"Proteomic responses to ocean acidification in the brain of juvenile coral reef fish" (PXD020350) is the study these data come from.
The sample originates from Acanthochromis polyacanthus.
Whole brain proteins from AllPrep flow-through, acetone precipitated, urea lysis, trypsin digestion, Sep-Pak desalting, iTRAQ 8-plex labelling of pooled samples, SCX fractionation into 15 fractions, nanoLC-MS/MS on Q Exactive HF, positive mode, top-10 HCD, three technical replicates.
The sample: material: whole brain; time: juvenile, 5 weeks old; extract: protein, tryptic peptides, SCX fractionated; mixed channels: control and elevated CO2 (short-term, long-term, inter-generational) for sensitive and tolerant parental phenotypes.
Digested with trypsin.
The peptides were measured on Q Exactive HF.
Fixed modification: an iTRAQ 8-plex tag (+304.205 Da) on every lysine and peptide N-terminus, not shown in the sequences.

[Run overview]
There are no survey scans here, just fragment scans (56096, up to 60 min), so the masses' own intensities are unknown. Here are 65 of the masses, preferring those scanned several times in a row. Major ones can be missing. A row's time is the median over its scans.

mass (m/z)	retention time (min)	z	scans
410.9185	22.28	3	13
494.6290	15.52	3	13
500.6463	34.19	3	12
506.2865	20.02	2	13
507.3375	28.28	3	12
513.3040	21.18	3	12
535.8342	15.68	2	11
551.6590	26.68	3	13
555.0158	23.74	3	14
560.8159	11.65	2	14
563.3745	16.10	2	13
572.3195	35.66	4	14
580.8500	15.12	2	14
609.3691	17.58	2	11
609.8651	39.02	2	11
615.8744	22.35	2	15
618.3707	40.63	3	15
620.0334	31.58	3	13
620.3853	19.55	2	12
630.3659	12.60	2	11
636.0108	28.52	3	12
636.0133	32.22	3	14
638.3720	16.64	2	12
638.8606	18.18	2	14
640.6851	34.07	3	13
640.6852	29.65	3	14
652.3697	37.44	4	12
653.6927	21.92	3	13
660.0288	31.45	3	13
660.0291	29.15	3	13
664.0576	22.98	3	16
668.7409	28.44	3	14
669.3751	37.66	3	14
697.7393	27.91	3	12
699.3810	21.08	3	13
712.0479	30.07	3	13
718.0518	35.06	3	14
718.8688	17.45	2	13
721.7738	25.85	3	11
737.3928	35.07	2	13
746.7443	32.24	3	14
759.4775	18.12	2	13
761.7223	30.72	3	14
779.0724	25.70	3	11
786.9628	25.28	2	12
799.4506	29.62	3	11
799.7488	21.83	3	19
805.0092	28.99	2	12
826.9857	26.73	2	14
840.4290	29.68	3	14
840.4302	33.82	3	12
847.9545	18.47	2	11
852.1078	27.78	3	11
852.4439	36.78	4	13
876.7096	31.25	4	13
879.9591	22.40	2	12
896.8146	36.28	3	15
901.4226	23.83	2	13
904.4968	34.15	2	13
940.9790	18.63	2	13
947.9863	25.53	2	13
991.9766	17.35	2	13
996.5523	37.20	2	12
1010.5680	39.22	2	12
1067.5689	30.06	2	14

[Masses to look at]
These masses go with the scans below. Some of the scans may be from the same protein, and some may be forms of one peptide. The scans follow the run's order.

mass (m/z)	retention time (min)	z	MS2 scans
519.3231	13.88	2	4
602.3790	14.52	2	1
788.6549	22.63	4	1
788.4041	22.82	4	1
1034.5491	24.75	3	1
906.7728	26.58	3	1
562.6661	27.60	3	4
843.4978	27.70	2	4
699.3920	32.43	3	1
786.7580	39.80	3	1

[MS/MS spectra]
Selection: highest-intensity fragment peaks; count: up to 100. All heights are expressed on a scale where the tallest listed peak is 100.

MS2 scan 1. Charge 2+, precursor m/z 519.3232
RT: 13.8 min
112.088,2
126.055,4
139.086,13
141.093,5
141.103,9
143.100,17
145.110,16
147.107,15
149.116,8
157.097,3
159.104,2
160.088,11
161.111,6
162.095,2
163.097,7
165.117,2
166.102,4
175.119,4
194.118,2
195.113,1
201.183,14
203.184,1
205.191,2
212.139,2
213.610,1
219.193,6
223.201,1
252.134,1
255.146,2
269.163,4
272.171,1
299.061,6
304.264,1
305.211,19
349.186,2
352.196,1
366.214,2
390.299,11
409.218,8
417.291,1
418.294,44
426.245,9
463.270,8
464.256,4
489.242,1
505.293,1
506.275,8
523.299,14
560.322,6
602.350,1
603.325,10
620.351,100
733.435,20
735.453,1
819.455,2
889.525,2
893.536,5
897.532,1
ID: IPPPGPR
Confidence: 85%
Next best: none close
From: NADH dehydrogenase [ubiquinone] flavoprotein 2, mitochondrial (A0A3Q1G5B7)
Marked peaks: 175.119 (y1) | 272.171 (y2) | 426.245 (y4) | 523.299 (y5) | 620.351 (y6) | 418.294 (b1) | 255.146 (y2-17) | 409.218 (y4-17) | 506.275 (y5-17) | 603.325 (y6-17) | 390.299 (a1) | 195.113 (internal-PP) | 252.134 (internal-PPG) | 349.186 (internal-PPPG) | 112.088 (Imm-R-17) | 305.211 (intact tag)

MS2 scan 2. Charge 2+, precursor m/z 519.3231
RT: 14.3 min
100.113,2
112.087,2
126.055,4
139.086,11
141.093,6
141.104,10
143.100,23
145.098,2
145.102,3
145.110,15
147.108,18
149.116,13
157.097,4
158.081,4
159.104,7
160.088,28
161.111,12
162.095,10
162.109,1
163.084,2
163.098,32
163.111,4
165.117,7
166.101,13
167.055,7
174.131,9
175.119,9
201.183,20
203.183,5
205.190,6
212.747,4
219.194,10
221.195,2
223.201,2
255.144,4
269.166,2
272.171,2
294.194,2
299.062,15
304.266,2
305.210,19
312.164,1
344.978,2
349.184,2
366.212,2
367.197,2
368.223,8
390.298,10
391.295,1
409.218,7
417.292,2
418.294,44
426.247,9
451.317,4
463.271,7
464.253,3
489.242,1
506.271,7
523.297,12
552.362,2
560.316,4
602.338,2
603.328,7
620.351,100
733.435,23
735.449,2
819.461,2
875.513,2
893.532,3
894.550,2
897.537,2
The same precursor as scan 1. The peaks in common include scan 1's b1, y1, y2, y4, y5 and y6.
ID: IPPPGPR
Confidence: 85%
Next best: none close
From: NADH dehydrogenase [ubiquinone] flavoprotein 2, mitochondrial (A0A3Q1G5B7)
Marked peaks: 175.119 (y1) | 272.171 (y2) | 426.247 (y4) | 523.297 (y5) | 620.351 (y6) | 418.294 (b1) | 255.144 (y2-17) | 312.164 (y3-17) | 409.218 (y4-17) | 506.271 (y5-17) | 603.328 (y6-17) | 390.298 (a1) | 349.184 (internal-PPPG) | 112.087 (Imm-R-17) | 305.210 (intact tag)

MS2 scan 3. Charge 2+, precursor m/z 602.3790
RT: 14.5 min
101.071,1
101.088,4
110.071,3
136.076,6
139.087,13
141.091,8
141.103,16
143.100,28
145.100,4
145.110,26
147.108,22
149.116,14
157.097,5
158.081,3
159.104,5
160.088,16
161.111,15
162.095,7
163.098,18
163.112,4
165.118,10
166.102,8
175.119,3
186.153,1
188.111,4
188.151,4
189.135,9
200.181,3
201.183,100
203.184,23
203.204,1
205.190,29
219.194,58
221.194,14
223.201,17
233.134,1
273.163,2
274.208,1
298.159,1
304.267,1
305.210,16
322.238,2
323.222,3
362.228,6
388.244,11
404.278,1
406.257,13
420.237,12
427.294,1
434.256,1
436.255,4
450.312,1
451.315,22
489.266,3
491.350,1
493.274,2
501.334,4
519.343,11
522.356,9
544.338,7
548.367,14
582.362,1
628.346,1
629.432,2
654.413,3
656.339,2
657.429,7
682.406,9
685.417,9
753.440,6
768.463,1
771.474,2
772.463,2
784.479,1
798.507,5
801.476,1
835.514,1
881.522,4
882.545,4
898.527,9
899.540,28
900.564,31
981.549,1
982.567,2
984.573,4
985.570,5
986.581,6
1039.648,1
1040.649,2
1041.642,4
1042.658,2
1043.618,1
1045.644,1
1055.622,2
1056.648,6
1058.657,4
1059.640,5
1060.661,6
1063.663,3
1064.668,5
ID: TIFLLHR
Confidence: 75%
Next best: none close
From: Translin-associated protein X (A0A3Q1EUW9), if the peptide is right
Marked peaks: 175.119 (y1) | 685.417 (y5) | 798.507 (y6) | 406.257 (b1) | 519.343 (b2) | 501.334 (b2-18) | 491.350 (a2) | 110.071 (Imm-H) | 305.210 (intact tag)

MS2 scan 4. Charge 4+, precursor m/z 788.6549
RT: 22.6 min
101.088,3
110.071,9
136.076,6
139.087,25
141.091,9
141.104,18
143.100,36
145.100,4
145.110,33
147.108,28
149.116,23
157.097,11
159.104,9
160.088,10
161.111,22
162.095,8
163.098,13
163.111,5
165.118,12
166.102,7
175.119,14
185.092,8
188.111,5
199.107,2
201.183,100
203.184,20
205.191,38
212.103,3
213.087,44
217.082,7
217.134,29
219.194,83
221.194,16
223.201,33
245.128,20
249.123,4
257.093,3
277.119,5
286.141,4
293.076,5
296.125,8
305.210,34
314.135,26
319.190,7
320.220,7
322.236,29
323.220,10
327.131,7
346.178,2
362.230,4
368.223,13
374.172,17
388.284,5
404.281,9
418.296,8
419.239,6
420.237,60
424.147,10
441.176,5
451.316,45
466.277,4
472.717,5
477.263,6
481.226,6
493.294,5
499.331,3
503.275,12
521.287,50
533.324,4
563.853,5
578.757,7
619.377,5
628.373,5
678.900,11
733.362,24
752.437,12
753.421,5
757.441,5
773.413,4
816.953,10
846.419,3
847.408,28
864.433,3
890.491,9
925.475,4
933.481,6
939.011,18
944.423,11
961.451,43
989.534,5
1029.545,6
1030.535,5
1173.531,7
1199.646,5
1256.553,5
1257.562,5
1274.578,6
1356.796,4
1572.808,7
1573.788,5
ID: DTPDNNPDTPFEFTEENKK with an M+1 precursor
Confidence: 99%
Next best: none close
From: NADH dehydrogenase [ubiquinone] flavoprotein 2, mitochondrial (A0A3Q1G5B7)
Marked peaks: 451.316 (y1) | 499.331 (y3^2) | 563.853 (y4^2) | 628.373 (y5^2) | 1356.796 (y6) | 678.900 (y6^2) | 752.437 (y7^2) | 816.953 (y8^2) | 890.491 (y9^2) | 939.011 (y10^2) | 989.534 (y11^2) | 420.237 (b1) | 521.287 (b2) | 733.362 (b4) | 847.408 (b5) | 961.451 (b6) | 1173.531 (b8) | 1274.578 (b9) | 619.377 (y5-18^2) | 503.275 (b2-18) | 944.423 (b6-17) | 1256.553 (b9-18) | 1257.562 (b9-17) | 493.294 (a2) | 296.125 (internal-TPD-18) | 314.135 (internal-TPD) | 327.131 (internal-PDN) | 346.178 (internal-TPF) | 374.172 (internal-PFE) | 305.210 (intact tag)

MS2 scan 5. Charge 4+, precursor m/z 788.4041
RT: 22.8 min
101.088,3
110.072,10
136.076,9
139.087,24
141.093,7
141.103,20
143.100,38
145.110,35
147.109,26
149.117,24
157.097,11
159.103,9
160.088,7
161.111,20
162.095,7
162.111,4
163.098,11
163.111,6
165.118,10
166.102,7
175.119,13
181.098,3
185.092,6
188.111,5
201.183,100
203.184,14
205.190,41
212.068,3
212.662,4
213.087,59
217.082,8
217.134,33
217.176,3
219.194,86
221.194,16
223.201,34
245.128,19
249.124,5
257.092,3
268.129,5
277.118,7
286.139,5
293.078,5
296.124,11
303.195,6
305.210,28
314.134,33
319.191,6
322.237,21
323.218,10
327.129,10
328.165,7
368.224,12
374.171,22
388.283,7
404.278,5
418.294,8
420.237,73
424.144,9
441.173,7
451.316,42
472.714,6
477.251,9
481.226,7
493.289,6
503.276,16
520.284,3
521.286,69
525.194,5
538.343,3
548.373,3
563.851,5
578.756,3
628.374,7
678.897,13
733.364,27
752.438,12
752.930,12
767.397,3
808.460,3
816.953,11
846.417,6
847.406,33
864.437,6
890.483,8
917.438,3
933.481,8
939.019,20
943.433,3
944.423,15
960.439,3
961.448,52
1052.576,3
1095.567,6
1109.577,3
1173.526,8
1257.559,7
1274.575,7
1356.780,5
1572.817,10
ID: DTPDNNPDTPFEFTEENKK
Confidence: 99%
Next best: none close
From: NADH dehydrogenase [ubiquinone] flavoprotein 2, mitochondrial (A0A3Q1G5B7)
Marked peaks: 451.316 (y1) | 563.851 (y4^2) | 628.374 (y5^2) | 1356.780 (y6) | 678.897 (y6^2) | 752.438 (y7^2) | 816.953 (y8^2) | 890.483 (y9^2) | 939.019 (y10^2) | 1095.567 (y13^2) | 420.237 (b1) | 521.286 (b2) | 733.364 (b4) | 847.406 (b5) | 961.448 (b6) | 1173.526 (b8) | 1274.575 (b9) | 503.276 (b2-18) | 943.433 (b6-18) | 944.423 (b6-17) | 493.289 (a2) | 296.124 (internal-TPD-18) | 314.134 (internal-TPD) | 327.129 (internal-PDN) | 374.171 (internal-PFE) | 441.173 (internal-PDNN) | 305.210 (intact tag)

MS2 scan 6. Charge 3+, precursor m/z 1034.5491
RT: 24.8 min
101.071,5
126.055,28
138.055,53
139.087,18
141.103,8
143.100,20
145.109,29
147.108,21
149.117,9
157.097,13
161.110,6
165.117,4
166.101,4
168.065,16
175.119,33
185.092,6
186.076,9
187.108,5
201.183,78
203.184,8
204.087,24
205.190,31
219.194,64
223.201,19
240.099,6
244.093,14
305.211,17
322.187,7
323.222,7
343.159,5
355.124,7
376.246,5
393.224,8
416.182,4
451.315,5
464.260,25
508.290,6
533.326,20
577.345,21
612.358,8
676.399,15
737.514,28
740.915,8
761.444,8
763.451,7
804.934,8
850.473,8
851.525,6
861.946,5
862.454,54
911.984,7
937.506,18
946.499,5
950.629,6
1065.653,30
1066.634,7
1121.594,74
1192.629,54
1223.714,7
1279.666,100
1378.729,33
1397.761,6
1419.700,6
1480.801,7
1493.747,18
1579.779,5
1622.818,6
ID: KNVDSAQEQDVSASPSSSVIAAFR
Confidence: 99%
Next best: none close
From: Translin-associated protein X (A0A3Q1EUW9)
Marked peaks: 175.119 (y1) | 322.187 (y2) | 393.224 (y3) | 464.260 (y4) | 577.345 (y5) | 763.451 (y7) | 850.473 (y8) | 937.506 (y9) | 1121.594 (y11) | 1192.629 (y12) | 1279.666 (y13) | 1378.729 (y14) | 1493.747 (y15) | 737.514 (b1) | 950.629 (b3) | 1065.653 (b4) | 533.326 (b4^2) | 1223.714 (b6) | 612.358 (b6^2) | 676.399 (b7^2) | 1480.801 (b8) | 740.915 (b8^2) | 804.934 (b9^2) | 862.454 (b10^2) | 911.984 (b11^2) | 946.499 (b12-18^2) | 157.097 (internal-SP-28) | 185.092 (internal-SP) | 187.108 (internal-VS) | 244.093 (internal-QD) | 343.159 (internal-QDV) | 101.071 (Imm-Q) | 305.211 (intact tag)

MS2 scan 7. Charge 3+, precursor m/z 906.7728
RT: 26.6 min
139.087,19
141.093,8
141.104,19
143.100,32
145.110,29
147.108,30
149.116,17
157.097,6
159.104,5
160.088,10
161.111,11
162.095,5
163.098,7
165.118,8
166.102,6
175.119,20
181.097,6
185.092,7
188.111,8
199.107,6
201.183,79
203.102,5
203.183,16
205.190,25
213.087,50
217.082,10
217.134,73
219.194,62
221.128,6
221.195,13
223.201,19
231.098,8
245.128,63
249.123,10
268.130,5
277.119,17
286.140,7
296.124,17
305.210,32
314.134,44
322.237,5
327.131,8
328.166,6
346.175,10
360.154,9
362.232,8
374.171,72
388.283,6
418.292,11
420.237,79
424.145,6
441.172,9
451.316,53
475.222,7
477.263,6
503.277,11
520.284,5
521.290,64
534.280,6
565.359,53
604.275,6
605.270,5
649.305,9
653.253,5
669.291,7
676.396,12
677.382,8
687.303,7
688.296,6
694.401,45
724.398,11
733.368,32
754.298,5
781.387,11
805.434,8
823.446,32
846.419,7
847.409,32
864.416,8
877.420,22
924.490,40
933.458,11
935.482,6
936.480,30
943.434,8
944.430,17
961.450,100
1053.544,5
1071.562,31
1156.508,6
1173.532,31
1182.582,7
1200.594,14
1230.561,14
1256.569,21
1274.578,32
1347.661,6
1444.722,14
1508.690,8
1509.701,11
Relative to scan 5, the neutral mass is about 432.29 Da lighter. Recurring here: scan 5's b1, b2, b4, b5, b6, b8, b9 and y1. Moved by the same mass: scan 5's y6 to 924.490 (y5 here).
ID: DTPDNNPDTPFEFTEENK
Confidence: 99%
Next best: none close
From: NADH dehydrogenase [ubiquinone] flavoprotein 2, mitochondrial (A0A3Q1G5B7)
Marked peaks: 451.316 (y1) | 565.359 (y2) | 694.401 (y3) | 823.446 (y4) | 924.490 (y5) | 1071.562 (y6) | 1200.594 (y7) | 1347.661 (y8) | 1444.722 (y9) | 420.237 (b1) | 521.290 (b2) | 733.368 (b4) | 847.409 (b5) | 961.450 (b6) | 1173.532 (b8) | 1274.578 (b9) | 676.396 (y3-18) | 677.382 (y3-17) | 805.434 (y4-18) | 1053.544 (y6-18) | 1182.582 (y7-18) | 503.277 (b2-18) | 943.434 (b6-18) | 944.430 (b6-17) | 1156.508 (b8-17) | 1256.569 (b9-18) | 933.458 (a6) | 296.124 (internal-TPD-18) | 314.134 (internal-TPD) | 327.131 (internal-PDN) | 328.166 (internal-TPF-18) | 346.175 (internal-TPF) | 374.171 (internal-PFE) | 441.172 (internal-PDNN) | 653.253 (internal-PDNNPD) | 305.210 (intact tag)
Looks chimeric with: GGDDLDPNYVLSSR, 2+, precursor 906.46. Ions: 175.119 (y1) | 534.280 (b3) | 649.305 (b4) | 724.398 (y6) | 877.420 (b6)

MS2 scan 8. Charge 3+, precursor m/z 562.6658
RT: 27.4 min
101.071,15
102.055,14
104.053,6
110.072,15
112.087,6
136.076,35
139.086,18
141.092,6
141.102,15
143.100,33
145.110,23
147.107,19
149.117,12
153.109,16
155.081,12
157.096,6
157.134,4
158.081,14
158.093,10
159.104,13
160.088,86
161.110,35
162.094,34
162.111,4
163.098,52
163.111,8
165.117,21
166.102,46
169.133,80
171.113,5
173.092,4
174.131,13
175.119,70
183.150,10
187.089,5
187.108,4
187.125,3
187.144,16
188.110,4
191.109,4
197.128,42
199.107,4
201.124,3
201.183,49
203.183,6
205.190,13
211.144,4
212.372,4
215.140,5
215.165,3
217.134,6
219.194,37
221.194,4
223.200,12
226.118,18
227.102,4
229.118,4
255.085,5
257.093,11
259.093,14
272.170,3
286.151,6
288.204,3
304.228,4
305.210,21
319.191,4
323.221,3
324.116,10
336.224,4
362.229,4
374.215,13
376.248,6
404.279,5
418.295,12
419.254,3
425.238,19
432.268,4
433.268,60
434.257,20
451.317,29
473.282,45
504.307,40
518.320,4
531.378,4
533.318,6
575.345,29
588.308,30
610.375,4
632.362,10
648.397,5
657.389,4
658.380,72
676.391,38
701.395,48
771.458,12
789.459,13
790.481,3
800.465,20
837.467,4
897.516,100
ID: QAATIPVLDVAQR
Confidence: 99%
Next best: none close
From: NADH dehydrogenase [ubiquinone] flavoprotein 2, mitochondrial (A0A3Q1G5B7)
Marked peaks: 175.119 (y1) | 374.215 (y3) | 473.282 (y4) | 588.308 (y5) | 701.395 (y6) | 800.465 (y7) | 897.516 (y8) | 433.268 (b1) | 504.307 (b2) | 575.345 (b3) | 676.391 (b4) | 158.093 (y1-17) | 286.151 (y2-17) | 658.380 (b4-18) | 771.458 (b5-18) | 648.397 (a4) | 425.238 (internal-PVLD) | 101.071 (Imm-Q) | 112.087 (Imm-R-17) | 305.210 (intact tag)

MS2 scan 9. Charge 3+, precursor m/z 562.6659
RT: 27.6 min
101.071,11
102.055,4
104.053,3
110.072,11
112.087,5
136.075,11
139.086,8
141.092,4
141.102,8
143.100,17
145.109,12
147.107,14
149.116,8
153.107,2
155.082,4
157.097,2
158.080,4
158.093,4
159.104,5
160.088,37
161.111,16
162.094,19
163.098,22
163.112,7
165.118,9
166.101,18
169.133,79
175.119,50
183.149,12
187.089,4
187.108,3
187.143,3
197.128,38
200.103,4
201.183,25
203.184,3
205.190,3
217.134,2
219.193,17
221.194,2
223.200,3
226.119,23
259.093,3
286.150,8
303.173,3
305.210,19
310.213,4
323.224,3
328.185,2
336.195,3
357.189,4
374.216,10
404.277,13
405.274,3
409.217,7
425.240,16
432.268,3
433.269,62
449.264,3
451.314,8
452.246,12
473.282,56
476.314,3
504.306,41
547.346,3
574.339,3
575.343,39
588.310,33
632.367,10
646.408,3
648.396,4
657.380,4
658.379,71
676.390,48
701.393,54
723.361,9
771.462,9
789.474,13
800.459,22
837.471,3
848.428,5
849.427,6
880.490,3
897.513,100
The same precursor as scan 8 and at about the same time. Recurring here: scan 8's b4, y1, y3, y4, y5, y6, y7 and y8.
ID: QAATIPVLDVAQR
Confidence: 99%
Next best: none close
From: NADH dehydrogenase [ubiquinone] flavoprotein 2, mitochondrial (A0A3Q1G5B7)
Marked peaks: 175.119 (y1) | 303.173 (y2) | 374.216 (y3) | 473.282 (y4) | 588.310 (y5) | 701.393 (y6) | 800.459 (y7) | 897.513 (y8) | 449.264 (y8^2) | 433.269 (b1) | 504.306 (b2) | 575.343 (b3) | 676.390 (b4) | 789.474 (b5) | 158.093 (y1-17) | 286.150 (y2-17) | 357.189 (y3-17) | 880.490 (y8-17) | 658.379 (b4-18) | 771.462 (b5-18) | 405.274 (a1) | 476.314 (a2) | 547.346 (a3) | 648.396 (a4) | 169.133 (internal-PV-28) | 197.128 (internal-PV) | 200.103 (internal-AQ) | 310.213 (internal-IPV) | 328.185 (internal-VLD) | 425.240 (internal-PVLD) | 101.071 (Imm-Q) | 112.087 (Imm-R-17) | 305.210 (intact tag)

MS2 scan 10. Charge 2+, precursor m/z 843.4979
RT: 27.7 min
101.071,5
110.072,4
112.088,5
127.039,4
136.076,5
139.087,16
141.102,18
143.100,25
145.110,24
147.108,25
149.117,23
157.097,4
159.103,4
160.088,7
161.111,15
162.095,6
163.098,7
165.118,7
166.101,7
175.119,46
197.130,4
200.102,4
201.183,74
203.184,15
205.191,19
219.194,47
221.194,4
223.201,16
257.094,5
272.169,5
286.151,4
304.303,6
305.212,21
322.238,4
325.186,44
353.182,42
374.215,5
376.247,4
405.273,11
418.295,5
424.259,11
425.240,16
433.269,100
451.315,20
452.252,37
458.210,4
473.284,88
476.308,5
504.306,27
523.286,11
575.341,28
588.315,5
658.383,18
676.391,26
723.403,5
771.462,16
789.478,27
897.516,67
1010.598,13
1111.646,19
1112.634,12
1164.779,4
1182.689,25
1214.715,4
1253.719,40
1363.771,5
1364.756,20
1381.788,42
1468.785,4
The same neutral mass as scan 9, at another charge and at about the same time. Recurring here: that scan's b3, b4, b5, y1, y3, y4, y5 and y8.
ID: QAATIPVLDVAQR
Confidence: 99%
Next best: none close
From: NADH dehydrogenase [ubiquinone] flavoprotein 2, mitochondrial (A0A3Q1G5B7)
Marked peaks: 175.119 (y1) | 374.215 (y3) | 473.284 (y4) | 588.315 (y5) | 897.516 (y8) | 1010.598 (y9) | 1111.646 (y10) | 1182.689 (y11) | 1253.719 (y12) | 433.269 (b1) | 504.306 (b2) | 575.341 (b3) | 676.391 (b4) | 789.478 (b5) | 286.151 (y2-17) | 658.383 (b4-18) | 771.462 (b5-18) | 405.273 (a1) | 476.308 (a2) | 197.130 (internal-PV) | 200.102 (internal-AQ) | 425.240 (internal-PVLD) | 101.071 (Imm-Q) | 112.088 (Imm-R-17) | 305.212 (intact tag)

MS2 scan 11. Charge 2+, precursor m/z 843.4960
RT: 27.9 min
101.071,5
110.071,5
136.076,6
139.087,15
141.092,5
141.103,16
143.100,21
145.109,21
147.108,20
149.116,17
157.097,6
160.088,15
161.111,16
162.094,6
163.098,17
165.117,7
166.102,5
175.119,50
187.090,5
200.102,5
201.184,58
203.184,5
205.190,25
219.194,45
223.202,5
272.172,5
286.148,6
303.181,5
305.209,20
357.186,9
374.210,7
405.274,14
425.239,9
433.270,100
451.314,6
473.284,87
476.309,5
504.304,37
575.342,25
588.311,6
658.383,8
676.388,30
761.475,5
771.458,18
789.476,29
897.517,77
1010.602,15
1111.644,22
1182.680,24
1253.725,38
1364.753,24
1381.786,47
The same neutral mass as scan 9, at another charge and at about the same time. The peaks in common include that scan's b4, b5, y1, y2, y3, y4, y5 and y8.
ID: QAATIPVLDVAQR
Confidence: 99%
Next best: none close
From: NADH dehydrogenase [ubiquinone] flavoprotein 2, mitochondrial (A0A3Q1G5B7)
Marked peaks: 175.119 (y1) | 303.181 (y2) | 374.210 (y3) | 473.284 (y4) | 588.311 (y5) | 897.517 (y8) | 1010.602 (y9) | 1111.644 (y10) | 1182.680 (y11) | 1253.725 (y12) | 433.270 (b1) | 504.304 (b2) | 575.342 (b3) | 676.388 (b4) | 789.476 (b5) | 286.148 (y2-17) | 357.186 (y3-17) | 658.383 (b4-18) | 771.458 (b5-18) | 405.274 (a1) | 476.309 (a2) | 200.102 (internal-AQ) | 425.239 (internal-PVLD) | 101.071 (Imm-Q)

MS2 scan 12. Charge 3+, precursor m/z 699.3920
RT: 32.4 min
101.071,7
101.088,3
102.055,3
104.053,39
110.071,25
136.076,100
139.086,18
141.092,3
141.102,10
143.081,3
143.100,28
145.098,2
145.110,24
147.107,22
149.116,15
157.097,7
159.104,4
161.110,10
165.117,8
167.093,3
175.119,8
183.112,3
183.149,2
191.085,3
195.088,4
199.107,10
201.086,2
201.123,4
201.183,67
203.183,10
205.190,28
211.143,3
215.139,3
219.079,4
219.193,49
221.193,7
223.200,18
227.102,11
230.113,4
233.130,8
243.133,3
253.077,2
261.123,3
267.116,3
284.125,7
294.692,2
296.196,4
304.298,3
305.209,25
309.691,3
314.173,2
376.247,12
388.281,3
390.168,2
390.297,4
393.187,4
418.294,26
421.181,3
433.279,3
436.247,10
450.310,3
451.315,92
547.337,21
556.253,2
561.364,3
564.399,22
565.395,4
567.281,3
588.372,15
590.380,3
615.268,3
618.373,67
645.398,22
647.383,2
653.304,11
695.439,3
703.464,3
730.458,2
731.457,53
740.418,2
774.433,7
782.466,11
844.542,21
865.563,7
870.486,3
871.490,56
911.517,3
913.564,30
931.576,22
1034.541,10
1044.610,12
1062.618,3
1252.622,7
ID: IEAIISMYPEGHK
Confidence: 99%
Next best: none close
From: NADH dehydrogenase [ubiquinone] flavoprotein 2, mitochondrial (A0A3Q1G5B7)
Marked peaks: 451.315 (y1) | 588.372 (y2) | 294.692 (y2^2) | 645.398 (y3) | 774.433 (y4) | 871.490 (y5) | 436.247 (y5^2) | 1034.541 (y6) | 1252.622 (y8) | 418.294 (b1) | 547.337 (b2) | 618.373 (b3) | 731.457 (b4) | 844.542 (b5) | 931.576 (b6) | 1062.618 (b7) | 913.564 (b6-18) | 1044.610 (b7-18) | 390.297 (a1) | 590.380 (a3) | 703.464 (a4) | 167.093 (internal-GH-28) | 183.112 (internal-IS-18) | 191.085 (internal-SM-28) | 195.088 (internal-GH) | 199.107 (internal-PE-28) | 201.086 (internal-EA) | 201.123 (internal-IS) | 219.079 (internal-SM) | 227.102 (internal-PE) | 261.123 (internal-YP) | 284.125 (internal-PEG) | 421.181 (internal-PEGH) | 102.055 (Imm-E) | 104.053 (Imm-M) | 110.071 (Imm-H) | 136.076 (Imm-Y) | 305.209 (intact tag)

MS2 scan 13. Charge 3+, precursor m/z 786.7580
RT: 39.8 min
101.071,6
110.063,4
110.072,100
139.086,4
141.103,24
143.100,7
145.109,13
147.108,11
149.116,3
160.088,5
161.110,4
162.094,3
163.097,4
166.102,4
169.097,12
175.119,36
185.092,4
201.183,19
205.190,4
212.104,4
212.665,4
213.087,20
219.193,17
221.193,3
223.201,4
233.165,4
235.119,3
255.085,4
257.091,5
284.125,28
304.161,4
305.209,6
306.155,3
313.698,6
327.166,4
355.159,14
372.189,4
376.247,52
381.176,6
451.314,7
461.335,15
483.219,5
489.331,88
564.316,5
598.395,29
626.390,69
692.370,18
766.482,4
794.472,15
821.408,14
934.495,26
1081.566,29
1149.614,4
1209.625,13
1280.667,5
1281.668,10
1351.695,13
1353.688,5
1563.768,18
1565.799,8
ID: unassigned
Some peaks fit a peptide that may have been co-isolated: ALHPAPDAAQFLEQFLER, 3+, precursor 786.42. Ions: 175.119 (y1) | 304.161 (y2) | 489.331 (b2) | 564.316 (y4) | 626.390 (b3) | 692.370 (y5) | 934.495 (y7) | 1081.566 (y8) | 1209.625 (y9) | 1280.667 (y10) | 1351.695 (y11)

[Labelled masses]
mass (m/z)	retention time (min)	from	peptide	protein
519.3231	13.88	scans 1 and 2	IPPPGPR	NADH dehydrogenase [ubiquinone] flavoprotein 2, mitochondrial (A0A3Q1G5B7)
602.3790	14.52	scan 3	TIFLLHR (uncertain)	Translin-associated protein X (A0A3Q1EUW9), if the peptide is right
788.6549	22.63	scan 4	DTPDNNPDTPFEFTEENKK with an M+1 precursor	NADH dehydrogenase [ubiquinone] flavoprotein 2, mitochondrial (A0A3Q1G5B7)
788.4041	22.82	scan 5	DTPDNNPDTPFEFTEENKK	NADH dehydrogenase [ubiquinone] flavoprotein 2, mitochondrial (A0A3Q1G5B7)
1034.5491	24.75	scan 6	KNVDSAQEQDVSASPSSSVIAAFR	Translin-associated protein X (A0A3Q1EUW9)
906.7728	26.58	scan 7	DTPDNNPDTPFEFTEENK	NADH dehydrogenase [ubiquinone] flavoprotein 2, mitochondrial (A0A3Q1G5B7)
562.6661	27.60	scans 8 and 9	QAATIPVLDVAQR	NADH dehydrogenase [ubiquinone] flavoprotein 2, mitochondrial (A0A3Q1G5B7)
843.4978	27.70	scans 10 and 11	QAATIPVLDVAQR	NADH dehydrogenase [ubiquinone] flavoprotein 2, mitochondrial (A0A3Q1G5B7)
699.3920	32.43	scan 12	IEAIISMYPEGHK	NADH dehydrogenase [ubiquinone] flavoprotein 2, mitochondrial (A0A3Q1G5B7)
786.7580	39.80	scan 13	unknown	-

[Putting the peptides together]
- Scans 1, 2, 4, 5, 7, 8, 9, 10, 11 and 12: 5 peptides of NADH dehydrogenase [ubiquinone] flavoprotein 2, mitochondrial (A0A3Q1G5B7). These scans cover residues 38-56, 58-83 and 208-214 of its 244 residues.